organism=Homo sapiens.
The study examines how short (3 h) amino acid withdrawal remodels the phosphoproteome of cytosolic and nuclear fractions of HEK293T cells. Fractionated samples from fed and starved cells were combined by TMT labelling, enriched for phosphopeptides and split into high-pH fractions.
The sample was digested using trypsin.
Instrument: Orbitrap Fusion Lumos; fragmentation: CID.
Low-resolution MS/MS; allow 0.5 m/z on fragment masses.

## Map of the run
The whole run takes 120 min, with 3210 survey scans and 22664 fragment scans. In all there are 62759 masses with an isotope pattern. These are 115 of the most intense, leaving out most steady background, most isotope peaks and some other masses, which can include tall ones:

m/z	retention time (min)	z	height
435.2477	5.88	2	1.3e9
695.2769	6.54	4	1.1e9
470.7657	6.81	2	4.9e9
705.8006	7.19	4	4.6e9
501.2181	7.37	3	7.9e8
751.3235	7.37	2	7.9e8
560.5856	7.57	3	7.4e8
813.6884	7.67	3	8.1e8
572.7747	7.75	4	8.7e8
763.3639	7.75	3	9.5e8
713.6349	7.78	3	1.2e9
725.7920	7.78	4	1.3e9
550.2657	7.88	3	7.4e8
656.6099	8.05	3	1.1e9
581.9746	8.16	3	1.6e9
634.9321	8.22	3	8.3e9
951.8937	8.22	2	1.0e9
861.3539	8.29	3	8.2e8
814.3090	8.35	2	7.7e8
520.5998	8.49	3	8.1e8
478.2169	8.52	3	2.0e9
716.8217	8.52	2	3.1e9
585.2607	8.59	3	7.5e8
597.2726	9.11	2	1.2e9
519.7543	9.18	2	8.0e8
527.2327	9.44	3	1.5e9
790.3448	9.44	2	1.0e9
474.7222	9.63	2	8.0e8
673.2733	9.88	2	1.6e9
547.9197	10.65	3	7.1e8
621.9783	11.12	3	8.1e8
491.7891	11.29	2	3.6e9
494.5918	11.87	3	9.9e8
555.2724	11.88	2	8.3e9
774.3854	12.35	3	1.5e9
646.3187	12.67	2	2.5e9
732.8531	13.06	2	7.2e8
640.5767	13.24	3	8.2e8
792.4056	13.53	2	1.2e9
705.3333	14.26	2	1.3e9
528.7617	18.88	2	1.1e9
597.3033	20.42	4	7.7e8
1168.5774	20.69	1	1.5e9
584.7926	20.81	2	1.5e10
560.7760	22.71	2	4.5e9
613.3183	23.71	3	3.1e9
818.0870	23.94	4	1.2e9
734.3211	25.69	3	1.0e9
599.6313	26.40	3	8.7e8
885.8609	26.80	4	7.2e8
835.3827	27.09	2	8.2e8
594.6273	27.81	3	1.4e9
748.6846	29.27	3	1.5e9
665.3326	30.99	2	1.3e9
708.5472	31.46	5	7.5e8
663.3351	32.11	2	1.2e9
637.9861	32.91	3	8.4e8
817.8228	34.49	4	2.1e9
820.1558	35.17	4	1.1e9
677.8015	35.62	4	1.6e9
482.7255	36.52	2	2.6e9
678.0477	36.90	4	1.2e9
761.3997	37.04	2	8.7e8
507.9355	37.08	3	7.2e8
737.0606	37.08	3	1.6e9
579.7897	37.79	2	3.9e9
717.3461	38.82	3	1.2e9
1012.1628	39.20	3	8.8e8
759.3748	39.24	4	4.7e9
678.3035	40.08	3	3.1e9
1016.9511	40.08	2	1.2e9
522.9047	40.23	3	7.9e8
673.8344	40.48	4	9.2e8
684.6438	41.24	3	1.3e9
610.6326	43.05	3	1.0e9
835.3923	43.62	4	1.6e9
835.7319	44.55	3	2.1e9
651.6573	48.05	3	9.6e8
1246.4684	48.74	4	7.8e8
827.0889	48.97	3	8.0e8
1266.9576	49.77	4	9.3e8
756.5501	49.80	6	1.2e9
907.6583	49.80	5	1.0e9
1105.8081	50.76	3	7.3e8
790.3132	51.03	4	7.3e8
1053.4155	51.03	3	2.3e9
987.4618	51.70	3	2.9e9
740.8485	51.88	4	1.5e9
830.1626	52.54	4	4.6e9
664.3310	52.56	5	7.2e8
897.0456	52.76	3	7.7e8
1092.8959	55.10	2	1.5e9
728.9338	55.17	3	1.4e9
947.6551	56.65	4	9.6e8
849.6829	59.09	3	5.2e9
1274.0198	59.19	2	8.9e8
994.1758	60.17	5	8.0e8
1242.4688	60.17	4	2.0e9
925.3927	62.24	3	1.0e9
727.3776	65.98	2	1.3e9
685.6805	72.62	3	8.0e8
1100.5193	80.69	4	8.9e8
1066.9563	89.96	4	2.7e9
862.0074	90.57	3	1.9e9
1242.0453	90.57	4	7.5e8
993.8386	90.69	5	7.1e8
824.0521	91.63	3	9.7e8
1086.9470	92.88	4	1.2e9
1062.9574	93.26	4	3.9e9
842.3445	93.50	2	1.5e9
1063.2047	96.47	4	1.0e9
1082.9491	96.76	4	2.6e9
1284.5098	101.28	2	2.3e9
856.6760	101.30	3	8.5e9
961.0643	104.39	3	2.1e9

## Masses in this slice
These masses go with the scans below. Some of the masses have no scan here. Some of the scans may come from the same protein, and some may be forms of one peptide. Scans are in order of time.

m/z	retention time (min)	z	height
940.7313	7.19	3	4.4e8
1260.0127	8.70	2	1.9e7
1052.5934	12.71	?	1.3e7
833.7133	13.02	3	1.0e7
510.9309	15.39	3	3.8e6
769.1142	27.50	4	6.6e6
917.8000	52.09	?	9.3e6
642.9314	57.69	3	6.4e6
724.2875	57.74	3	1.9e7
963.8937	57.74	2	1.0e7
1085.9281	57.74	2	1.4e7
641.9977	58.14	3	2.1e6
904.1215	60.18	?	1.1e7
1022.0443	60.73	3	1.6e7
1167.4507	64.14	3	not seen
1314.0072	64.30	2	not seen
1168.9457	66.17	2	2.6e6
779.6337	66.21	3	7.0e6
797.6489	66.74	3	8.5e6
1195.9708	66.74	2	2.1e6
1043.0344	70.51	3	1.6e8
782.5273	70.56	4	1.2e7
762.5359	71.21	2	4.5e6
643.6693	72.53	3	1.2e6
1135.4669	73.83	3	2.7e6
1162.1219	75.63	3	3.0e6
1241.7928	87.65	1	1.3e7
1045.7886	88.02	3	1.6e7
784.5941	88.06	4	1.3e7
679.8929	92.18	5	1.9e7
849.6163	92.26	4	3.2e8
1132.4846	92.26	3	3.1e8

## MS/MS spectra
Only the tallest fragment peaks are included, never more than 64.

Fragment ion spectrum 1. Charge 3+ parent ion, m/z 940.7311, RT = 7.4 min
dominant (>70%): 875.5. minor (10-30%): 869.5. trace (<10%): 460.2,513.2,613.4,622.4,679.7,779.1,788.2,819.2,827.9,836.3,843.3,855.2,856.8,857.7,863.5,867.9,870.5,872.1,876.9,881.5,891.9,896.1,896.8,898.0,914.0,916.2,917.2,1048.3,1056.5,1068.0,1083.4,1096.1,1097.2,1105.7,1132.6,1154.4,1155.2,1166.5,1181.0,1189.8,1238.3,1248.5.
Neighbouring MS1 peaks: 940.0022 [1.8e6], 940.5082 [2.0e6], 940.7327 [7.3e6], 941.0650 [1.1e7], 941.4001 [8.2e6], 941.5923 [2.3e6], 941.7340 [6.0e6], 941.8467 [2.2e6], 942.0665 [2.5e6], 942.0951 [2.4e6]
Peak identities: 827.9 -> y9^2+ | 513.2 -> y2 | 1105.7 -> b15-H3PO4^2+ | 779.1 -> y9-H3PO4^2+ | 622.4 -> y6^2+ | 460.2 -> b2 | 1166.5 -> b8 | 1189.8 -> y16-H3PO4^2+ | 1154.4 -> b15^2+
Ranking: {"[+229.1629]-DDSHS[+79.9663]AEDS[+79.9663]EDEK[+229.1629]EDHK[+229.1629]": "50%", "[+229.1629]-DDS[+79.9663]HSAEDS[+79.9663]EDEK[+229.1629]EDHK[+229.1629]": "45%"}
Protein: Nuclear ubiquitous casein and cyclin-dependent kinase substrate 1 (NUCKS1, Q9H1E3)

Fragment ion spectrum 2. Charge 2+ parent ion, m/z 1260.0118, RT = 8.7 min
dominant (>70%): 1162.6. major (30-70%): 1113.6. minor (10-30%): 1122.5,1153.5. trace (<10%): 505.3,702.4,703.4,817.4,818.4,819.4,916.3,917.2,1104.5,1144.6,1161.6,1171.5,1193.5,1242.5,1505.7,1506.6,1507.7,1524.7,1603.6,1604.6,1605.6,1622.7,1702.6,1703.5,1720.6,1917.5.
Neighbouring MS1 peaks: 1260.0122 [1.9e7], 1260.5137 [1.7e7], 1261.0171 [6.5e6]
Peak identities: 818.4 -> y5-H3PO4 | 817.4 -> b3 | 1604.6 -> y11-H3PO4 | 1104.5 -> b5-NH3 | 1605.6 -> y11-H3PO4 13C | 702.4 -> b2 | 916.3 -> y5 | 505.3 -> y2 | 1603.6 -> b9 | 819.4 -> y5-H3PO4 13C | 1505.7 -> b9-H3PO4 | 703.4 -> b2 13C
Ranking: {"[+229.1629]-K[+229.1629]DDS[+79.9663]HS[+79.9663]AEDS[+79.9663]EDEK[+229.1629]": "70%", "another sequence or form": "30%"}
Protein: Nuclear ubiquitous casein and cyclin-dependent kinase substrate 1 (NUCKS1, Q9H1E3), if the peptide is right

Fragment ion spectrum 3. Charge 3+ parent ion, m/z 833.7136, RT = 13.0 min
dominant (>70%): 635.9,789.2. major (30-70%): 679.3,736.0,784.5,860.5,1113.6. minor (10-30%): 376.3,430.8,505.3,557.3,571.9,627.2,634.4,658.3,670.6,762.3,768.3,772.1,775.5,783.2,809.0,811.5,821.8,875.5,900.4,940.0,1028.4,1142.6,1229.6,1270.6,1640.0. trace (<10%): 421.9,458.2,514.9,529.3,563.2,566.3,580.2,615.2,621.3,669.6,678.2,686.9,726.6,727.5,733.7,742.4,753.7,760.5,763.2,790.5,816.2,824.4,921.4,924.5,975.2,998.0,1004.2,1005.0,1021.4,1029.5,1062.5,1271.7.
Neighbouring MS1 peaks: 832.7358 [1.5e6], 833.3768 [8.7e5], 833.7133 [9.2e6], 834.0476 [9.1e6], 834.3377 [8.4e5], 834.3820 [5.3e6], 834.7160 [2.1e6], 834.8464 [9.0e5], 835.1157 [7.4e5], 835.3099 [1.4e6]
Peak identities: 635.9 -> b9^2+ | 736.0 -> y10^2+ | 679.3 -> y9^2+ | 860.5 -> y5 | 1028.4 -> b7 | 1142.6 -> b8 | 430.8 -> y5^2+ | 505.3 -> y2 | 634.4 -> y3 | 900.4 -> b6 | 376.3 -> y1 | 1270.6 -> b9 | 658.3 -> b4 | 811.5 -> b12-H2O^2+ | 670.6 -> b10-H3PO4^2+ or y9-H2O^2+ | 1229.6 -> y8 | 571.9 -> b8^2+ | 566.3 -> y8-H3PO4^2+ | 615.2 -> y8^2+ | 458.2 -> b2 | 921.4 -> y13^2+ | 1029.5 -> b7 13C | 529.3 -> b3 | 998.0 -> b15^2+ | 924.5 -> b14-H2O^2+ | 727.5 -> y10-H2O^2+ | 1021.4 -> y15^2+ | 1271.7 -> b9 13C
Ranking: {"[+229.1629]-EVAENQQNQS[+79.9663]SDPEEEK[+229.1629]": "90%", "[+229.1629]-EVAENQQNQSS[+79.9663]DPEEEK[+229.1629]": "10%"}
Protein: Band 4.1-like protein 2 (EPB41L2, O43491)

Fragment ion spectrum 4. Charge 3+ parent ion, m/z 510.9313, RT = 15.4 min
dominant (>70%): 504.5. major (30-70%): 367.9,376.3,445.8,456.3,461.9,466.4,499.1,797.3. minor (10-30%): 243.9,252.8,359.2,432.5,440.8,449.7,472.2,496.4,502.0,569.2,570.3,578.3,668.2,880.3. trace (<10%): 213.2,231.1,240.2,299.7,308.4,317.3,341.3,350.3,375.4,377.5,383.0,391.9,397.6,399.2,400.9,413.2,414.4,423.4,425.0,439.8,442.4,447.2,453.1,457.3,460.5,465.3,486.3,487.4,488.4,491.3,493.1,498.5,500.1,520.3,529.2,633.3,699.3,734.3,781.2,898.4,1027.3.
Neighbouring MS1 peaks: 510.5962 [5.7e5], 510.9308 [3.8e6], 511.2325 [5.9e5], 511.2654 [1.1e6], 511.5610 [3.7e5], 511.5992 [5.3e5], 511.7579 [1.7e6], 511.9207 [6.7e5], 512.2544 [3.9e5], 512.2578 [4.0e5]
Peak identities: 504.5 -> y2 | 367.9 -> y4^2+ | 376.3 -> y1 | 797.3 -> b5 | 440.8 -> b6-H2O^2+ | 432.5 -> y5^2+ | 569.2 -> b8-H2O^2+ | 252.8 -> y2^2+ | 449.7 -> b6^2+ | 880.3 -> b6-H2O | 578.3 -> b8^2+ | 668.2 -> b4 | 487.4 -> y2-NH3 | 399.2 -> b5^2+ | 317.3 -> y3^2+ | 633.3 -> y3 | 465.3 -> b7-H3PO4^2+ | 898.4 -> b6 | 699.3 -> b5-H3PO4 | 486.3 -> y2-H2O | 350.3 -> b5-H3PO4^2+ | 734.3 -> y4 | 400.9 -> b6-H3PO4^2+ | 529.2 -> b8-H3PO4^2+
Ranking: {"[+229.1629]-GS[+79.9663]TIETEQK[+229.1629]": "60%", "[+229.1629]-GST[+79.9663]IETEQK[+229.1629]": "35%"}
Protein: Protein enabled homolog (ENAH, Q8N8S7)

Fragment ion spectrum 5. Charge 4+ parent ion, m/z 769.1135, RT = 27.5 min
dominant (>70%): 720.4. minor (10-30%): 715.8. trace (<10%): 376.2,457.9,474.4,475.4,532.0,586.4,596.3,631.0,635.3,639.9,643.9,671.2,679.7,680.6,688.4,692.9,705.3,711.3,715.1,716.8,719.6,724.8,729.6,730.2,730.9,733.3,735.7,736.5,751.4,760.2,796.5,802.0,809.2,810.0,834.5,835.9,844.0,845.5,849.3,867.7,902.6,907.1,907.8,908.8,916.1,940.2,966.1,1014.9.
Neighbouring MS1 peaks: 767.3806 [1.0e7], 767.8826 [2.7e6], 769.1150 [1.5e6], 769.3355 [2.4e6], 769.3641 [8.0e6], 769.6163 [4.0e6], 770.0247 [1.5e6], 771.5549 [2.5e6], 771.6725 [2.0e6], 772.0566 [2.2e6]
Peak identities: 474.4 -> y4^2+ | 736.5 -> b9^2+ | 643.9 -> b8-H3PO4^2+ | 692.9 -> b8^2+ | 457.9 -> b5-H3PO4^2+ | 631.0 -> y7-H3PO4^2+
Ranking: {"[+229.1629]-SGK[+229.1629]NS[+79.9663]QEDSEDS[+79.9663]EDK[+229.1629]DVK[+229.1629]": "55%", "[+229.1629]-S[+79.9663]GK[+229.1629]NSQEDSEDS[+79.9663]EDK[+229.1629]DVK[+229.1629]": "35%", "[+229.1629]-SGK[+229.1629]NS[+79.9663]QEDS[+79.9663]EDSEDK[+229.1629]DVK[+229.1629]": "5%"}
Protein: Nuclear ubiquitous casein and cyclin-dependent kinase substrate 1 (NUCKS1, Q9H1E3)

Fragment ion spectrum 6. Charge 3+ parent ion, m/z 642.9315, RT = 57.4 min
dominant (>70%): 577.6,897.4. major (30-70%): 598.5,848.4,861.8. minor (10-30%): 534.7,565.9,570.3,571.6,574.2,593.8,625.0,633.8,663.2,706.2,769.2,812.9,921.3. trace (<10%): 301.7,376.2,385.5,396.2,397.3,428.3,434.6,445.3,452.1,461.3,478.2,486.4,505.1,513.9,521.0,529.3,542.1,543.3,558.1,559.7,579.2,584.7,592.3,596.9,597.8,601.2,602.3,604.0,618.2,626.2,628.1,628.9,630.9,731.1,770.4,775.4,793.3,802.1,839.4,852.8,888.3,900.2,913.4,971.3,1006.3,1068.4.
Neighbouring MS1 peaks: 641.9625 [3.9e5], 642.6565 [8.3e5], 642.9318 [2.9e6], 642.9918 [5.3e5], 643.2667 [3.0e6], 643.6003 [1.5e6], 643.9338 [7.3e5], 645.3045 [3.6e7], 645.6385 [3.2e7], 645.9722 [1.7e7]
Peak identities: 897.4 -> b13^2+ | 598.5 -> b8^2+ | 848.4 -> b13-H3PO4^2+ | 861.8 -> b12^2+ | 921.3 -> b6 | 812.9 -> b12-H3PO4^2+ | 706.2 -> b4 | 663.2 -> b9^2+ | 534.7 -> b7^2+ | 543.3 -> b3 | 775.4 -> b5-H2O | 428.3 -> b2 | 731.1 -> y6 | 1006.3 -> y8 | 793.3 -> b5
Ranking: {"[+229.1629]-VVDYSQFQES[+79.9663]DDAD": "90%"}
Protein: Nuclear ubiquitous casein and cyclin-dependent kinase substrate 1 (NUCKS1, Q9H1E3)

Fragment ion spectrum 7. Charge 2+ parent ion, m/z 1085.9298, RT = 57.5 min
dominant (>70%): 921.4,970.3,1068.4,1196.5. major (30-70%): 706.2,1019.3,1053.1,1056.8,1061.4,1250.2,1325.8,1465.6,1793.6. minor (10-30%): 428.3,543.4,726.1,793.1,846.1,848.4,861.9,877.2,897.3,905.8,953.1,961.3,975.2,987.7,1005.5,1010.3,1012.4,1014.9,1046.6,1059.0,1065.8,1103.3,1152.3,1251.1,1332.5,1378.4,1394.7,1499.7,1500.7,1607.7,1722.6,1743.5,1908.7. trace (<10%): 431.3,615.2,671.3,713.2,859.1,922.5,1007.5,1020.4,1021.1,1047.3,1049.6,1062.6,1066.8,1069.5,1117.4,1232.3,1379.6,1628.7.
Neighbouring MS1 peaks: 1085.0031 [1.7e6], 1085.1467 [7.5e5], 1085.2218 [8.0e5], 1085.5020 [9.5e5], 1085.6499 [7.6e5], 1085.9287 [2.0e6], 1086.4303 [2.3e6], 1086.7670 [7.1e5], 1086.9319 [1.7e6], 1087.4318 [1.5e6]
Compared with scan 6, this peptide measures about 244.07 Da heavier. Recurring here: scan 6's b2, b3, b4, b5 and b6. Shifted by that mass: that scan's y6 to 975.2 (y8 here), y8 to 1250.2 (y10 here).
Peak identities: 921.4 -> b6 | 1196.5 -> b8 | 1068.4 -> b7 | 1325.8 -> b9 | 1250.2 -> y10 | 706.2 -> b4 | 1793.6 -> b13 | 1465.6 -> y12 | 793.1 -> b5 | 975.2 -> y8 | 1908.7 -> b14 | 543.4 -> b3 | 846.1 -> y7 | 1722.6 -> b12 | 1743.5 -> y14 | 428.3 -> b2 | 1251.1 -> y10 13C | 1152.3 -> y10-H3PO4 | 1378.4 -> y11 | 1103.3 -> y9 | 877.2 -> y8-H3PO4 | 1394.7 -> b10-H3PO4 | 1607.7 -> b11 | 1069.5 -> b7 13C | 1628.7 -> y13 | 1232.3 -> y10-H2O | 1379.6 -> y11 13C | 431.3 -> y4-H2O | 922.5 -> b6 13C
Ranking: {"[+229.1629]-VVDYSQFQES[+79.9663]DDADED": "99%"}
Protein: Nuclear ubiquitous casein and cyclin-dependent kinase substrate 1 (NUCKS1, Q9H1E3)

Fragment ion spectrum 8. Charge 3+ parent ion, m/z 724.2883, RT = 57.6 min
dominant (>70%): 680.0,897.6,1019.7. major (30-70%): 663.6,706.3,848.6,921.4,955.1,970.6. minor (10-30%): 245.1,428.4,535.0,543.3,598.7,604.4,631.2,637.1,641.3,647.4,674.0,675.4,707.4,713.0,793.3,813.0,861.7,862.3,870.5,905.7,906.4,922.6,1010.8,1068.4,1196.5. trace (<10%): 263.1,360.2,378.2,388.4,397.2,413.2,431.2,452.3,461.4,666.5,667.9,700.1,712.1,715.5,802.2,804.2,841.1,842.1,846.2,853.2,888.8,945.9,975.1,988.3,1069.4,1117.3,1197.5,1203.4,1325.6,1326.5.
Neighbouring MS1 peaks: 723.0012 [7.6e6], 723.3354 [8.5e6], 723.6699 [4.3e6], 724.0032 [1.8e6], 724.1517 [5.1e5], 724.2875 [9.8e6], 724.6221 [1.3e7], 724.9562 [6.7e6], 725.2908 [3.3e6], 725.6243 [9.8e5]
Same neutral mass as scan 7, in a different charge state and at about the same time. The peaks in common include scan 7's b4, b5, b6, b7, b8, b9, y7 and y8.
Peak identities: 897.6 -> b13^2+ | 1019.7 -> b15^2+ | 955.1 -> b14^2+ | 921.4 -> b6 | 848.6 -> b13-H3PO4^2+ | 970.6 -> b15-H3PO4^2+ | 663.6 -> b9^2+ | 706.3 -> b4 | 598.7 -> b8^2+ | 535.0 -> b7^2+ | 245.1 -> y2-H2O | 862.3 -> b12^2+ | 813.0 -> b12-H3PO4^2+ | 793.3 -> b5 | 543.3 -> b3 | 1068.4 -> b7 | 428.4 -> b2 | 922.6 -> b6 13C | 1196.5 -> b8 | 707.4 -> b4 13C | 975.1 -> y8 | 846.2 -> y7 | 461.4 -> b6^2+ | 360.2 -> y3-H2O | 378.2 -> y3 | 945.9 -> b14-H2O^2+ | 1069.4 -> b7 13C | 804.2 -> b11^2+ | 263.1 -> y2 | 1197.5 -> b8 13C | 431.2 -> y4-H2O | 1325.6 -> b9 | 1326.5 -> b9 13C
Ranking: {"[+229.1629]-VVDYSQFQES[+79.9663]DDADED": "90%"}
Protein: Nuclear ubiquitous casein and cyclin-dependent kinase substrate 1 (NUCKS1, Q9H1E3)

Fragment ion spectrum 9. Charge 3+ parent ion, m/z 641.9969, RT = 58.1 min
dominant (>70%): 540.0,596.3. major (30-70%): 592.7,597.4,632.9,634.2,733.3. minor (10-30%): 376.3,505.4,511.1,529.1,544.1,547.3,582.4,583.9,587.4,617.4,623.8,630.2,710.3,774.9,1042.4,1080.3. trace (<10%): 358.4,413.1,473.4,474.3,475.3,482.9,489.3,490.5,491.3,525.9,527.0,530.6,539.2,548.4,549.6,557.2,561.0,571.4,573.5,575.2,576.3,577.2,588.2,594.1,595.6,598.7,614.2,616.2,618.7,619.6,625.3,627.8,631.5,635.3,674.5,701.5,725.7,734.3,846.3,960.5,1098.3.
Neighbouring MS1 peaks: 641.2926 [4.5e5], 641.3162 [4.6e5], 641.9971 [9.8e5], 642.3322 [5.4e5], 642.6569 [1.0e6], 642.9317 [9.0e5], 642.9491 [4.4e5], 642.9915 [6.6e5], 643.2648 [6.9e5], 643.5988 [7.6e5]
Peak identities: 596.3 -> b8^2+ | 540.0 -> b7^2+ | 634.2 -> y3 | 733.3 -> y4 | 376.3 -> y1 | 710.3 -> b10^2+ | 505.4 -> y2 | 774.9 -> b11^2+ | 547.3 -> b8-H3PO4^2+ | 617.4 -> y3-NH3 | 587.4 -> b8-H2O^2+ | 482.9 -> b6^2+ | 734.3 -> y4 13C | 960.5 -> y6 | 635.3 -> y3 13C
Ranking: {"[+229.1629]-SS[+79.9663]HETLNIVEEK[+229.1629]": "45%", "[+229.1629]-SSHET[+79.9663]LNIVEEK[+229.1629]": "40%", "[+229.1629]-S[+79.9663]SHETLNIVEEK[+229.1629]": "15%"}
Protein: Band 4.1-like protein 2 (EPB41L2, O43491)

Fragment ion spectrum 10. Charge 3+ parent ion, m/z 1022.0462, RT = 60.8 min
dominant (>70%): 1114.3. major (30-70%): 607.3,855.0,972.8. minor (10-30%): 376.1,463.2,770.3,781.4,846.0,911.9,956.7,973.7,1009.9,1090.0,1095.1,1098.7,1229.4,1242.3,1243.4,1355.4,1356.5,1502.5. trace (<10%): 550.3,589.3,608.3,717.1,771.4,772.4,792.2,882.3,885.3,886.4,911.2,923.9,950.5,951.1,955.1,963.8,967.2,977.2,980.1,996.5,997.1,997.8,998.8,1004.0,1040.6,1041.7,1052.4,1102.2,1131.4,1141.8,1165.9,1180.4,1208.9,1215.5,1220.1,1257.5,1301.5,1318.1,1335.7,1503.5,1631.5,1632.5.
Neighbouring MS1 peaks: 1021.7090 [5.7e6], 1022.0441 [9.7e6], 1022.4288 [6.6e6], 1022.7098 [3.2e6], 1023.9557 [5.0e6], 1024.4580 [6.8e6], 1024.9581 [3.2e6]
Peak identities: 607.3 -> y4 | 855.0 -> y13^2+ | 1355.4 -> b9 | 770.3 -> y5 | 1356.5 -> b9 13C | 1242.3 -> b8 | 781.4 -> y12^2+ | 1090.0 -> b16^2+ | 1243.4 -> b8 13C | 1098.7 -> b17-H3PO4^2+ or y17-NH3^2+ | 463.2 -> y2 | 846.0 -> y13-H2O^2+ | 1095.1 -> b7 | 376.1 -> y1 | 1502.5 -> b10 | 1257.5 -> b19^2+ or b9-H3PO4 | 997.8 -> b15-H3PO4^2+ | 885.3 -> y6 | 911.2 -> y14^2+ | 1503.5 -> b10 13C | 772.4 -> y12-H2O^2+ | 1220.1 -> b18-H2O^2+ | 608.3 -> y4 13C | 550.3 -> y3 | 1631.5 -> b11 | 1208.9 -> b19-H3PO4^2+ | 1632.5 -> b11 13C | 771.4 -> y5 13C | 886.4 -> y6 13C | 980.1 -> b6 | 589.3 -> y4-H2O
Ranking: {"[+229.1629]-DS[+79.9663]GS[+79.9663]DEDFLM[+15.9949]EDDDDSDYGSSK[+229.1629] via the M+1 peak": "99%"}
Protein: Nuclear ubiquitous casein and cyclin-dependent kinase substrate 1 (NUCKS1, Q9H1E3)

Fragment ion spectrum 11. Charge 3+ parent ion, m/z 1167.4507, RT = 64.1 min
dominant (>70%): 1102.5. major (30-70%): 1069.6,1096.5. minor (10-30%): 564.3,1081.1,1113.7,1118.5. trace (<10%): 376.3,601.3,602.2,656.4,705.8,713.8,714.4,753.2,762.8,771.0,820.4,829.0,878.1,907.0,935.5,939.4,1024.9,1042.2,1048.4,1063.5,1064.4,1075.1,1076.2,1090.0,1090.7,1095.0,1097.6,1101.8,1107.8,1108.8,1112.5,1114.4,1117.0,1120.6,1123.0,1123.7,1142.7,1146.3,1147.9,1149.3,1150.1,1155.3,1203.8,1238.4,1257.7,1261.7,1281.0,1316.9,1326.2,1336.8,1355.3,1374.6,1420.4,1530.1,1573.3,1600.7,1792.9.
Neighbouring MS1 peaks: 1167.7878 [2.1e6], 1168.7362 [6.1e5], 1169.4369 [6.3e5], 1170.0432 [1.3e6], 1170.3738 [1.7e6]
Peak identities: 1081.1 -> y15-H3PO4^2+ or b16-H3PO4^2+ | 564.3 -> y6^2+ | 1203.8 -> y16^2+ | 656.4 -> y8-H3PO4^2+ | 376.3 -> y1 | 829.0 -> y11-H3PO4^2+ | 753.2 -> b5-H3PO4 | 1355.3 -> b9 | 935.5 -> y12^2+
Ranking: {"[+229.1629]-DS[+79.9663]GS[+79.9663]DEDFLM[+15.9949]EDDDDS[+79.9663]DYGSSK[+229.1629]K[+229.1629]": "80%", "[+229.1629]-DS[+79.9663]GS[+79.9663]DEDFLM[+15.9949]EDDDDSDYGSS[+79.9663]K[+229.1629]K[+229.1629]": "10%"}
Protein: Nuclear ubiquitous casein and cyclin-dependent kinase substrate 1 (NUCKS1, Q9H1E3)

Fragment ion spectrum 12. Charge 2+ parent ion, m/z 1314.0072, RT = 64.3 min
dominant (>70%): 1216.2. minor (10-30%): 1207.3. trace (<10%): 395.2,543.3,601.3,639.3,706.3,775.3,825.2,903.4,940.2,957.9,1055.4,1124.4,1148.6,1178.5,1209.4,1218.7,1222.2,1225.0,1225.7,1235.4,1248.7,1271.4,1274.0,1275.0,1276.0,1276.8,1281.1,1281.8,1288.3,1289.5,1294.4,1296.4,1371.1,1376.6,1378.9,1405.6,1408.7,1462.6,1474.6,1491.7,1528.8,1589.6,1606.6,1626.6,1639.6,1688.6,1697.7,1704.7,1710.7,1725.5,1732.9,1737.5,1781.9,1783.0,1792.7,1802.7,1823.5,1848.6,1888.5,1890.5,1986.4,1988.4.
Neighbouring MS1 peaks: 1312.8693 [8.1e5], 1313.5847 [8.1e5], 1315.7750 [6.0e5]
Peak identities: 543.3 -> b3 | 940.2 -> y8 | 639.3 -> y5 | 903.4 -> b6-H3PO4 | 1589.6 -> b11-H3PO4 | 1276.8 -> b8 | 775.3 -> b5-H3PO4 | 1626.6 -> y13 | 395.2 -> y3 | 1704.7 -> b12-H3PO4 | 1148.6 -> b7 | 1222.2 -> y10 | 1474.6 -> b10-H3PO4 | 1124.4 -> y10-H3PO4 | 1405.6 -> b9 | 1802.7 -> b12
Ranking: {"[+229.1629]-VVDYS[+79.9663]QFQES[+79.9663]DDADEDYGR": "99%"}
Protein: Nuclear ubiquitous casein and cyclin-dependent kinase substrate 1 (NUCKS1, Q9H1E3)

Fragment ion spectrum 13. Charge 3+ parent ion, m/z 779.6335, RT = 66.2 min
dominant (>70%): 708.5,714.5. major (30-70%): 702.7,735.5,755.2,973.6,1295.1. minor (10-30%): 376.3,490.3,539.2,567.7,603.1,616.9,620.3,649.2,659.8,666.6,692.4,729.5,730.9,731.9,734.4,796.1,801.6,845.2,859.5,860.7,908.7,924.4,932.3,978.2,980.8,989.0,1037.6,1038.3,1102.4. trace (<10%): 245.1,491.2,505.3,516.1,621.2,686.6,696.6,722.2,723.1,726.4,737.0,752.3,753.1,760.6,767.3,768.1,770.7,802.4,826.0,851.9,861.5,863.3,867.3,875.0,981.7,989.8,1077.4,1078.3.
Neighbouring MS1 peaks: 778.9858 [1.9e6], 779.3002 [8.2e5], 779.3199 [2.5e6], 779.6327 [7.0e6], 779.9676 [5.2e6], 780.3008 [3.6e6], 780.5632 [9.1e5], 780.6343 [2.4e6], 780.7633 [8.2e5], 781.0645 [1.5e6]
Peak identities: 973.6 -> b14^2+ | 924.4 -> b14-H3PO4^2+ | 490.3 -> b2 | 1038.3 -> b15^2+ | 989.0 -> b15-H3PO4^2+ | 734.4 -> b4 | 1102.4 -> b16^2+ | 908.7 -> b13^2+ | 649.2 -> y5 | 796.1 -> b12-H3PO4^2+ | 567.7 -> b8^2+ | 1077.4 -> b7 | 491.2 -> b2 13C | 863.3 -> b5 | 245.1 -> y2-H2O
Ranking: {"[+229.1629]-EMLMEDVGS[+79.9663]EEEQEEED": "90%"}
Protein: Nuclear ubiquitous casein and cyclin-dependent kinase substrate 1 (NUCKS1, Q9H1E3)

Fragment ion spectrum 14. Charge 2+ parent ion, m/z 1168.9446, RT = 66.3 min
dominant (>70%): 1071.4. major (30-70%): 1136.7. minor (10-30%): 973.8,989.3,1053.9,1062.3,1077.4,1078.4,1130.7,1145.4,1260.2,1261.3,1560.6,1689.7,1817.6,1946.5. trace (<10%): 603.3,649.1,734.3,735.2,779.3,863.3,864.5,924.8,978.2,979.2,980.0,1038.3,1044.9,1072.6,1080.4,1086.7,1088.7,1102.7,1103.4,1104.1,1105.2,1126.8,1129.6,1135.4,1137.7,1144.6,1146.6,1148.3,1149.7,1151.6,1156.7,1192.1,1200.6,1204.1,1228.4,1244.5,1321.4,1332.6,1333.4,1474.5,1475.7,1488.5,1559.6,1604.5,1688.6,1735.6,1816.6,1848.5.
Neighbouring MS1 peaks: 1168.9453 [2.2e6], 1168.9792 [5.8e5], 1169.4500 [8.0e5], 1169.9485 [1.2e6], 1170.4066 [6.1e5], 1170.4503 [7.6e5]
The same neutral mass as scan 13, at another charge and at about the same time. Recurring here: scan 13's b4, b5, b7 and y5.
Peak identities: 1077.4 -> b7 | 1260.2 -> y10 | 863.3 -> b5 | 1559.6 -> b11 | 734.3 -> b4 | 978.2 -> b6 | 1332.6 -> b10-H3PO4 | 1816.6 -> b13 | 603.3 -> b3 | 1688.6 -> b12 | 1474.5 -> y12 | 735.2 -> b4 13C | 649.1 -> y5
Ranking: {"[+229.1629]-EMLMEDVGS[+79.9663]EEEQEEED": "90%"}
Protein: Nuclear ubiquitous casein and cyclin-dependent kinase substrate 1 (NUCKS1, Q9H1E3)

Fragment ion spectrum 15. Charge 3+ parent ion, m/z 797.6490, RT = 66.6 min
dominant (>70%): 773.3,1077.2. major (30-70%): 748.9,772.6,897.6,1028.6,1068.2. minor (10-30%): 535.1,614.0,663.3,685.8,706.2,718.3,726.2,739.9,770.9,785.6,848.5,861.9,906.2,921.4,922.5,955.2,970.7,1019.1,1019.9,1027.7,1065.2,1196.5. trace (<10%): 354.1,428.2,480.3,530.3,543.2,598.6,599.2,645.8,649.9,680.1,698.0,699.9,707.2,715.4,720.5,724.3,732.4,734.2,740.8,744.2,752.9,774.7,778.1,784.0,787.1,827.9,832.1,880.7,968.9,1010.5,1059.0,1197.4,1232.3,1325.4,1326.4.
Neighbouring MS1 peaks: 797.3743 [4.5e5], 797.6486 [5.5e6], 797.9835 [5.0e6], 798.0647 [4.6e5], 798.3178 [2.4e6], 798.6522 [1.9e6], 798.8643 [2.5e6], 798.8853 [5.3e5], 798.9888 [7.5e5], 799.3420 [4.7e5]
Against scan 7, the neutral mass is about 220.08 Da heavier. Shared peaks include scan 7's b2, b3, b4, b6, b8 and b9.
Peak identities: 1077.2 -> b16^2+ | 1068.2 -> b16-H2O^2+ or b7 | 897.6 -> b13^2+ | 921.4 -> b6 | 1027.7 -> b16-H3PO4^2+ | 1019.1 -> b15^2+ | 706.2 -> b4 | 922.5 -> b6 13C | 848.5 -> b13-H3PO4^2+ | 663.3 -> b9^2+ | 970.7 -> b15-H3PO4^2+ | 906.2 -> b14-H3PO4^2+ | 861.9 -> b12^2+ | 955.2 -> b14^2+ | 1196.5 -> b8 | 543.2 -> b3 | 1010.5 -> b15-H2O^2+ | 707.2 -> b4 13C | 354.1 -> y3 | 428.2 -> b2 | 1325.4 -> b9 | 784.0 -> y7 | 1197.4 -> b8 13C | 698.0 -> b10-H3PO4^2+
Ranking: {"[+229.1629]-VVDYSQFQES[+79.9663]DDADEDYG": "90%"}
Protein: Nuclear ubiquitous casein and cyclin-dependent kinase substrate 1 (NUCKS1, Q9H1E3)

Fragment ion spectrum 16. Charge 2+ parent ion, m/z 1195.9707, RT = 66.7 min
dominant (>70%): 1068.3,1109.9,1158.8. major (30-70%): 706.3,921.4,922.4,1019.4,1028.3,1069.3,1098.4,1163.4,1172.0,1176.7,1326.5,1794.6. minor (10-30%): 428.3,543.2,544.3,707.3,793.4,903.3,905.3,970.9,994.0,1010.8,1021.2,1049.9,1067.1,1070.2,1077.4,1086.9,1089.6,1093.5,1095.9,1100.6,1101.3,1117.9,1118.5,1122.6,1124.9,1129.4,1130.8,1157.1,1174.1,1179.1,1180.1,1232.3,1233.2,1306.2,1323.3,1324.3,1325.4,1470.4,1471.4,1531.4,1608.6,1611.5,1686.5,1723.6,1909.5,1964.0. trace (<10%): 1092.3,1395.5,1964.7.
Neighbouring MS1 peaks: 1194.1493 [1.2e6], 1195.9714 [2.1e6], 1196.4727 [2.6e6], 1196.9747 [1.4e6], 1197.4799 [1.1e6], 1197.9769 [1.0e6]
Same neutral mass as scan 15, at another charge and at about the same time. Recurring here: scan 15's b2, b3, b4, b6 and b9.
Peak identities: 1068.3 -> b7 | 921.4 -> b6 | 1069.3 -> b7 13C | 706.3 -> b4 | 1325.4 -> b9 | 1470.4 -> y12 | 543.2 -> b3 | 793.4 -> b5 | 903.3 -> b6-H2O | 428.3 -> b2 | 1323.3 -> y11 | 1306.2 -> y11-NH3 | 1964.7 -> y17-H3PO4
Ranking: {"[+229.1629]-VVDYSQFQES[+79.9663]DDADEDYG": "90%"}
Protein: Nuclear ubiquitous casein and cyclin-dependent kinase substrate 1 (NUCKS1, Q9H1E3)

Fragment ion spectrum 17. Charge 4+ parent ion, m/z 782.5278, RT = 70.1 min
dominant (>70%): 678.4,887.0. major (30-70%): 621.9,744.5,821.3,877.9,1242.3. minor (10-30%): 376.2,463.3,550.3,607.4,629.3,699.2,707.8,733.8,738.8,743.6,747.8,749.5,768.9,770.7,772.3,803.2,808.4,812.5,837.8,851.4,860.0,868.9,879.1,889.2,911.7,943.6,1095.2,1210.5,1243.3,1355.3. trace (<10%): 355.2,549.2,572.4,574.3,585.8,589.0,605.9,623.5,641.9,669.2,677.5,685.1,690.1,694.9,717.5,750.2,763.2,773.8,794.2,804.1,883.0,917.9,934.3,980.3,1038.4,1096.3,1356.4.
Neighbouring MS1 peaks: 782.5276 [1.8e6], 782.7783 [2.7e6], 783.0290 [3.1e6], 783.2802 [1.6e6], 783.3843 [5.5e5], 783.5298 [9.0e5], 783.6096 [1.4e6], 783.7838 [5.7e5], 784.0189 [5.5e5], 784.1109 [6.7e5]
Peak identities: 678.4 -> b9^2+ | 887.0 -> y13^2+ | 621.9 -> b8^2+ | 821.3 -> y12^2+ | 1242.3 -> b8 | 877.9 -> y13-H2O^2+ | 1095.2 -> b7 | 812.5 -> y12-H2O^2+ | 607.4 -> y4 | 463.3 -> y2 | 943.6 -> y14^2+ | 747.8 -> y11-H2O^2+ | 808.4 -> b11^2+ | 376.2 -> y1 | 1355.3 -> b9 | 837.8 -> y13-H3PO4^2+ | 699.2 -> y10^2+ | 1243.3 -> b8 13C | 707.8 -> y11-H3PO4^2+ | 772.3 -> y12-H3PO4^2+ | 550.3 -> y3 | 1356.4 -> b9 13C | 980.3 -> b6 | 934.3 -> y14-H2O^2+ | 641.9 -> y9^2+ | 1096.3 -> b7 13C | 1038.4 -> b15^2+
Ranking: {"[+229.1629]-DS[+79.9663]GS[+79.9663]DEDFLMEDDDDS[+79.9663]DYGSSK[+229.1629]": "90%"}
Protein: Nuclear ubiquitous casein and cyclin-dependent kinase substrate 1 (NUCKS1, Q9H1E3)

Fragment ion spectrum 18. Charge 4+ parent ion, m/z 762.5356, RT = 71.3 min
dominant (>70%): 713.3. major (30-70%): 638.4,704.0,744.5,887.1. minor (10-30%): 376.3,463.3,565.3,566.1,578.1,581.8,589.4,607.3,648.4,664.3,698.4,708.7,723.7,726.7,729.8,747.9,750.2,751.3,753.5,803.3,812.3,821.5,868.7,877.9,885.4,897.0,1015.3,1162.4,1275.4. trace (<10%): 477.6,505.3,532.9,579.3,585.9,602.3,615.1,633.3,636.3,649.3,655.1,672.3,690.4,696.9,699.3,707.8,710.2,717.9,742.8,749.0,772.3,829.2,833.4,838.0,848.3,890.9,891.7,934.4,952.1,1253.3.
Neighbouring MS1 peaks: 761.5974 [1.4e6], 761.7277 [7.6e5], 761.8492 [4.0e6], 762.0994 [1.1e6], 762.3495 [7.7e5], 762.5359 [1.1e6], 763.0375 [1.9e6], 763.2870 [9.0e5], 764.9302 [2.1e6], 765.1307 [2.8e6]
Peak identities: 638.4 -> b9^2+ | 704.0 -> b10^2+ | 887.1 -> y13^2+ | 376.3 -> y1 | 877.9 -> y13-H2O^2+ | 821.5 -> y12^2+ | 581.8 -> b8^2+ | 812.3 -> y12-H2O^2+ | 1162.4 -> b8 | 463.3 -> y2 | 1015.3 -> b7 | 607.3 -> y4 | 1275.4 -> b9 | 589.4 -> y4-H2O or b9-H3PO4^2+ | 885.4 -> y6 | 838.0 -> y13-H3PO4^2+ | 707.8 -> y11-H3PO4^2+ | 934.4 -> y14-H2O^2+ | 772.3 -> y12-H3PO4^2+
Ranking: {"[+229.1629]-DS[+79.9663]GSDEDFLMEDDDDS[+79.9663]DYGSSK[+229.1629]": "45%", "[+229.1629]-DSGS[+79.9663]DEDFLMEDDDDS[+79.9663]DYGSSK[+229.1629]": "45%"}
Protein: Nuclear ubiquitous casein and cyclin-dependent kinase substrate 1 (NUCKS1, Q9H1E3)

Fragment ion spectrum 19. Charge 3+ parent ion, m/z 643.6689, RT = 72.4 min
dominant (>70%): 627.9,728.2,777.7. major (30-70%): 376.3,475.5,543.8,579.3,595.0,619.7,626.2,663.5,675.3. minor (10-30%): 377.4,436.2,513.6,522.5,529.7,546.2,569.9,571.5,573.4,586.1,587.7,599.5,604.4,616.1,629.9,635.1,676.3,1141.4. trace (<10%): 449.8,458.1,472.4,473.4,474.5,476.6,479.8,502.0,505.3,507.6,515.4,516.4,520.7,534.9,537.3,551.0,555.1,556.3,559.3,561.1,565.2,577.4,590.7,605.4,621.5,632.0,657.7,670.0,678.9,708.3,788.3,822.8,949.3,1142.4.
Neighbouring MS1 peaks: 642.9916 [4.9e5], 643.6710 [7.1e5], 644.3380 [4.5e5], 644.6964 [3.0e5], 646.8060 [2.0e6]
Peak identities: 627.9 -> b9^2+ | 777.7 -> b12^2+ | 579.3 -> b9-H3PO4^2+ | 376.3 -> y1 | 663.5 -> b10^2+ | 675.3 -> y4 | 475.5 -> y2 | 571.5 -> b8^2+ | 604.4 -> y3 | 676.3 -> y4 13C | 522.5 -> b8-H3PO4^2+ | 377.4 -> y1 13C | 1141.4 -> b8 | 476.6 -> y2 13C | 1142.4 -> b8 13C | 678.9 -> b11-H3PO4^2+ | 605.4 -> y3 13C | 559.3 -> b3
Ranking: {"[+229.1629]-DITTS[+79.9663]ADQIAEVK[+229.1629]": "50%", "[+229.1629]-DITT[+79.9663]SADQIAEVK[+229.1629]": "40%", "[+229.1629]-DIT[+79.9663]TSADQIAEVK[+229.1629]": "5%"}
Protein: Protein phosphatase Slingshot homolog 2 (SSH2, Q76I76)

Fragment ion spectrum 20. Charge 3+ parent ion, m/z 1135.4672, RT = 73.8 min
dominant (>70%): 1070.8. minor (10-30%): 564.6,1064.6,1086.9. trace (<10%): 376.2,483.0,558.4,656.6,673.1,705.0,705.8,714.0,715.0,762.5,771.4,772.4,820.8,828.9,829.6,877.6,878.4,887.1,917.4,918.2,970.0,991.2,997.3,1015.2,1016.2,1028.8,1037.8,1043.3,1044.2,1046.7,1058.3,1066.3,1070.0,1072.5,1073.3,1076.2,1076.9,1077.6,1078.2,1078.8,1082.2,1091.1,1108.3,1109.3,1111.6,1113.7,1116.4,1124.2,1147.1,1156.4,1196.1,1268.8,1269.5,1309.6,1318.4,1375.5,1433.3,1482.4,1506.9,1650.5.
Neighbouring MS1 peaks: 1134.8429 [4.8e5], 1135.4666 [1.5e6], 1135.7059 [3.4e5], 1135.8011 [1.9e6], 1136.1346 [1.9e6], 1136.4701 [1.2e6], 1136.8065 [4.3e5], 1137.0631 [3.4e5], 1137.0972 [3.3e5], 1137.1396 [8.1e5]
Peak identities: 1064.6 -> b8-H3PO4 | 564.6 -> y6^2+ | 714.0 -> y9-H3PO4^2+ | 771.4 -> b5 | 483.0 -> y5^2+ | 1082.2 -> b16^2+ | 558.4 -> b4-H3PO4 | 772.4 -> b5 13C | 1375.5 -> y19^2+ | 1268.8 -> y18-H3PO4^2+
Ranking: {"[+229.1629]-DS[+79.9663]GSDEDFLMEDDDDS[+79.9663]DYGSSK[+229.1629]K[+229.1629]": "35%", "[+229.1629]-DSGS[+79.9663]DEDFLMEDDDDS[+79.9663]DYGSSK[+229.1629]K[+229.1629]": "25%", "[+229.1629]-DS[+79.9663]GSDEDFLMEDDDDSDYGS[+79.9663]SK[+229.1629]K[+229.1629]": "15%", "[+229.1629]-DSGS[+79.9663]DEDFLMEDDDDSDYGS[+79.9663]SK[+229.1629]K[+229.1629]": "10%", "another sequence or form": "15%"}
Protein: Nuclear ubiquitous casein and cyclin-dependent kinase substrate 1 (NUCKS1, Q9H1E3), if the peptide is right

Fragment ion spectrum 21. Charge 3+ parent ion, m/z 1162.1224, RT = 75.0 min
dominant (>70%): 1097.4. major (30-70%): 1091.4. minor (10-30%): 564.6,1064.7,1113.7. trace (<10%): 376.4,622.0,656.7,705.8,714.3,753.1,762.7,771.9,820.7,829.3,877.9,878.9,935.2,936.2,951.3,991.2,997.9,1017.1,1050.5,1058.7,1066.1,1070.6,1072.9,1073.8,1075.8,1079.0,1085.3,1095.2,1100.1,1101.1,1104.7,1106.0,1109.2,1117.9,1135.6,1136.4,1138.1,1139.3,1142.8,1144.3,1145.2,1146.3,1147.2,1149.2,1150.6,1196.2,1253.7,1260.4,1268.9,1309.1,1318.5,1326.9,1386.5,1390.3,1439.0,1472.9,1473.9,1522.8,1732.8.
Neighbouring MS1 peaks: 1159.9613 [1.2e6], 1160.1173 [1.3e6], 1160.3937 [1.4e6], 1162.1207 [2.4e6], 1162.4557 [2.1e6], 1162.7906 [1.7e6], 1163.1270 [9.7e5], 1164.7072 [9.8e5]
Relative to scan 17, this peptide measures about 357.26 Da heavier. Shared peaks include that scan's b7 and y1. Shifted by that mass, divided by the ion's charge: that scan's y2 to 820.7 (y3 here), y10^2+ to 877.9 (y11^2+ here).
Peak identities: 564.6 -> y6^2+ | 820.7 -> y3 | 877.9 -> y11^2+ | 1144.3 -> b8-H3PO4 | 1145.2 -> b8-H3PO4 13C | 1095.2 -> b7 | 376.4 -> y1
Ranking: {"[+229.1629]-DS[+79.9663]GS[+79.9663]DEDFLMEDDDDS[+79.9663]DYGSSK[+229.1629]K[+229.1629]": "55%", "[+229.1629]-DS[+79.9663]GS[+79.9663]DEDFLMEDDDDSDYGS[+79.9663]SK[+229.1629]K[+229.1629]": "25%", "[+229.1629]-DS[+79.9663]GS[+79.9663]DEDFLMEDDDDSDYGSS[+79.9663]K[+229.1629]K[+229.1629]": "15%"}
Protein: Nuclear ubiquitous casein and cyclin-dependent kinase substrate 1 (NUCKS1, Q9H1E3)

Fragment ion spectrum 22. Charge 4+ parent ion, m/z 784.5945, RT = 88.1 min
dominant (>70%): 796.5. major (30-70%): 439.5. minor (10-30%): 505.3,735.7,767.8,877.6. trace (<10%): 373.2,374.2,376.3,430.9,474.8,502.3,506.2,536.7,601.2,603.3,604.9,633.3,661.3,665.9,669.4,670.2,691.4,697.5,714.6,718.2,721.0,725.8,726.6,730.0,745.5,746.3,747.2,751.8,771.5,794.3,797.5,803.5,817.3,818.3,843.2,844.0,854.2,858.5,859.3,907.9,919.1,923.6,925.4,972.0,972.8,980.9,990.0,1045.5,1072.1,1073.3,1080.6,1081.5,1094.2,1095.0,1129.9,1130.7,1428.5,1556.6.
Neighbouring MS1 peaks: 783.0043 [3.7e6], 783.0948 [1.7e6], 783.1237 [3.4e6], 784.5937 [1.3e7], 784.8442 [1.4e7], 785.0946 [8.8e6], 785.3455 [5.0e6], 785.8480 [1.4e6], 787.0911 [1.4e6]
Peak identities: 439.5 -> y5^2+ | 877.6 -> y5 | 505.3 -> y2 | 1129.9 -> b17^2+ | 633.3 -> y3 | 376.3 -> y1 | 474.8 -> y6^2+ | 1045.5 -> b16-H3PO4^2+ | 817.3 -> b5 | 725.8 -> y10^2+ | 730.0 -> b11-H3PO4^2+ | 923.6 -> b14-H3PO4^2+ | 907.9 -> b13^2+ | 661.3 -> y9^2+ | 1428.5 -> b10 | 980.9 -> b15-H3PO4^2+ | 818.3 -> b5 13C | 1556.6 -> b11 | 794.3 -> b12-H3PO4^2+ | 603.3 -> b3 | 506.2 -> y2 13C
Ranking: {"[+229.1629]-LMEDVGS[+79.9663]EEEQEEEDEAPFQEK[+229.1629]": "99%"}
Protein: Nuclear ubiquitous casein and cyclin-dependent kinase substrate 1 (NUCKS1, Q9H1E3)

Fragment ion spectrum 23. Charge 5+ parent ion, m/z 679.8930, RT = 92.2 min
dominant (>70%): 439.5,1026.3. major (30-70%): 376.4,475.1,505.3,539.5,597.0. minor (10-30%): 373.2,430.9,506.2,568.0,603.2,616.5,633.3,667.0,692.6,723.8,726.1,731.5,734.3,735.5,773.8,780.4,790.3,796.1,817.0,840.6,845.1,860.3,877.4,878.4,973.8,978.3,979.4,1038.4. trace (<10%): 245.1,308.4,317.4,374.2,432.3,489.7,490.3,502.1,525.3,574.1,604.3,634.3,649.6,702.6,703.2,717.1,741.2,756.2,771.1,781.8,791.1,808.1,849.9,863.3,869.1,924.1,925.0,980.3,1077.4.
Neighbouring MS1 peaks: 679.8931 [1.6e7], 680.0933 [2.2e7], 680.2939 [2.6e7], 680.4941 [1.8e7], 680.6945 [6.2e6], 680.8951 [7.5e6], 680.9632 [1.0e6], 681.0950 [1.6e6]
Relative to scan 22, the neutral mass is about 260.08 Da heavier. Recurring here: scan 22's y1, y2, y3, y5, y5^2+ and y6^2+. Moved by the same mass, divided by the ion's charge: scan 22's b3 to 863.3 (b5 here), b13^2+ to 1038.4 (b15^2+ here).
Peak identities: 439.5 -> y5^2+ | 539.5 -> y7^2+ or b7^2+ | 505.3 -> y2 | 597.0 -> y8^2+ | 475.1 -> y6^2+ | 376.4 -> y1 | 978.3 -> b6 | 877.4 -> y5 | 973.8 -> b14^2+ | 603.2 -> b3 | 734.3 -> b4 | 860.3 -> y5-NH3 or b13-H3PO4^2+ | 796.1 -> b12-H3PO4^2+ | 633.3 -> y3 | 979.4 -> b6 13C | 780.4 -> y4 | 878.4 -> y5 13C | 506.2 -> y2 13C | 790.3 -> y11^2+ | 1038.4 -> b15^2+ | 863.3 -> b5 | 1077.4 -> y7 or b7 | 317.4 -> y3^2+ | 604.3 -> b3 13C | 490.3 -> b2 | 634.3 -> y3 13C
Ranking: {"[+229.1629]-EMLMEDVGS[+79.9663]EEEQEEEDEAPFQEK[+229.1629]": "99%"}
Protein: Nuclear ubiquitous casein and cyclin-dependent kinase substrate 1 (NUCKS1, Q9H1E3)

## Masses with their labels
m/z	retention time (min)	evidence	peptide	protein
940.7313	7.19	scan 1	[+229.1629]-DDSHS[+79.9663]AEDS[+79.9663]EDEK[+229.1629]EDHK[+229.1629] (site uncertain)	NUCKS1
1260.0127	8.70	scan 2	[+229.1629]-K[+229.1629]DDS[+79.9663]HS[+79.9663]AEDS[+79.9663]EDEK[+229.1629] (uncertain)	NUCKS1, if the peptide is right
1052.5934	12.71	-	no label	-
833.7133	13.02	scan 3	[+229.1629]-EVAENQQNQS[+79.9663]SDPEEEK[+229.1629] (site uncertain)	EPB41L2
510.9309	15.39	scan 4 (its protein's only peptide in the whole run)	[+229.1629]-GS[+79.9663]TIETEQK[+229.1629] (site uncertain)	ENAH (rests on one peptide)
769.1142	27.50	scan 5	[+229.1629]-SGK[+229.1629]NS[+79.9663]QEDSEDS[+79.9663]EDK[+229.1629]DVK[+229.1629] (site uncertain)	NUCKS1
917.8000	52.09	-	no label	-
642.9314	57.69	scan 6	[+229.1629]-VVDYSQFQES[+79.9663]DDAD	NUCKS1
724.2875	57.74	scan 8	[+229.1629]-VVDYSQFQES[+79.9663]DDADED	NUCKS1
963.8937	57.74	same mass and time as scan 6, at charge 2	[+229.1629]-VVDYSQFQES[+79.9663]DDAD	NUCKS1
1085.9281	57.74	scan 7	[+229.1629]-VVDYSQFQES[+79.9663]DDADED	NUCKS1
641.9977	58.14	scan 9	[+229.1629]-SS[+79.9663]HETLNIVEEK[+229.1629] (site uncertain)	EPB41L2
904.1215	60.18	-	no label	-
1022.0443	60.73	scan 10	[+229.1629]-DS[+79.9663]GS[+79.9663]DEDFLM[+15.9949]EDDDDSDYGSSK[+229.1629] via the M+1 peak	NUCKS1
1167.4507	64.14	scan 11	[+229.1629]-DS[+79.9663]GS[+79.9663]DEDFLM[+15.9949]EDDDDS[+79.9663]DYGSSK[+229.1629]K[+229.1629] (site uncertain)	NUCKS1
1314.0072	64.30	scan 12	[+229.1629]-VVDYS[+79.9663]QFQES[+79.9663]DDADEDYGR	NUCKS1
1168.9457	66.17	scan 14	[+229.1629]-EMLMEDVGS[+79.9663]EEEQEEED	NUCKS1
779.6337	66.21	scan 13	[+229.1629]-EMLMEDVGS[+79.9663]EEEQEEED	NUCKS1
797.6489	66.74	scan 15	[+229.1629]-VVDYSQFQES[+79.9663]DDADEDYG	NUCKS1
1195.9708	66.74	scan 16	[+229.1629]-VVDYSQFQES[+79.9663]DDADEDYG	NUCKS1
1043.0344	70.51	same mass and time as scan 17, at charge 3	[+229.1629]-DS[+79.9663]GS[+79.9663]DEDFLMEDDDDS[+79.9663]DYGSSK[+229.1629]	NUCKS1
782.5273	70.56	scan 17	[+229.1629]-DS[+79.9663]GS[+79.9663]DEDFLMEDDDDS[+79.9663]DYGSSK[+229.1629]	NUCKS1
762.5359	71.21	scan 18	[+229.1629]-DS[+79.9663]GSDEDFLMEDDDDS[+79.9663]DYGSSK[+229.1629] (site uncertain)	NUCKS1
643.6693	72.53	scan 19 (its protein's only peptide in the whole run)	[+229.1629]-DITTS[+79.9663]ADQIAEVK[+229.1629] (site uncertain)	SSH2 (rests on one peptide)
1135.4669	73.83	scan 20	[+229.1629]-DS[+79.9663]GSDEDFLMEDDDDS[+79.9663]DYGSSK[+229.1629]K[+229.1629] (only a guess)	NUCKS1, if the peptide is right
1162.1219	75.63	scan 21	[+229.1629]-DS[+79.9663]GS[+79.9663]DEDFLMEDDDDS[+79.9663]DYGSSK[+229.1629]K[+229.1629] (site uncertain)	NUCKS1
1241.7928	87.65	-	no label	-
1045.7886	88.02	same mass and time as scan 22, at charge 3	[+229.1629]-LMEDVGS[+79.9663]EEEQEEEDEAPFQEK[+229.1629]	NUCKS1
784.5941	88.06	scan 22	[+229.1629]-LMEDVGS[+79.9663]EEEQEEEDEAPFQEK[+229.1629]	NUCKS1
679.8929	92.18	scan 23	[+229.1629]-EMLMEDVGS[+79.9663]EEEQEEEDEAPFQEK[+229.1629]	NUCKS1
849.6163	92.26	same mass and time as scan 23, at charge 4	[+229.1629]-EMLMEDVGS[+79.9663]EEEQEEEDEAPFQEK[+229.1629]	NUCKS1
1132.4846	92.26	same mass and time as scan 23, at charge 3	[+229.1629]-EMLMEDVGS[+79.9663]EEEQEEEDEAPFQEK[+229.1629]	NUCKS1

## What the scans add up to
- Scans 1, 5, 6, 7, 8, 10, 11, 12, 13, 14, 15, 16, 17, 18, 21, 22 and 23: 11 peptides of Nuclear ubiquitous casein and cyclin-dependent kinase substrate 1 (NUCKS1, Q9H1E3). These scans cover residues 10-28, 50-67, 71-87 and 105-151 of its 243 residues. Scans 2 and 20 may belong here too.
- Scans 3 and 9: 2 peptides of Band 4.1-like protein 2 (EPB41L2, O43491). These scans cover residues 29-45 and 682-693 of its 1005 residues.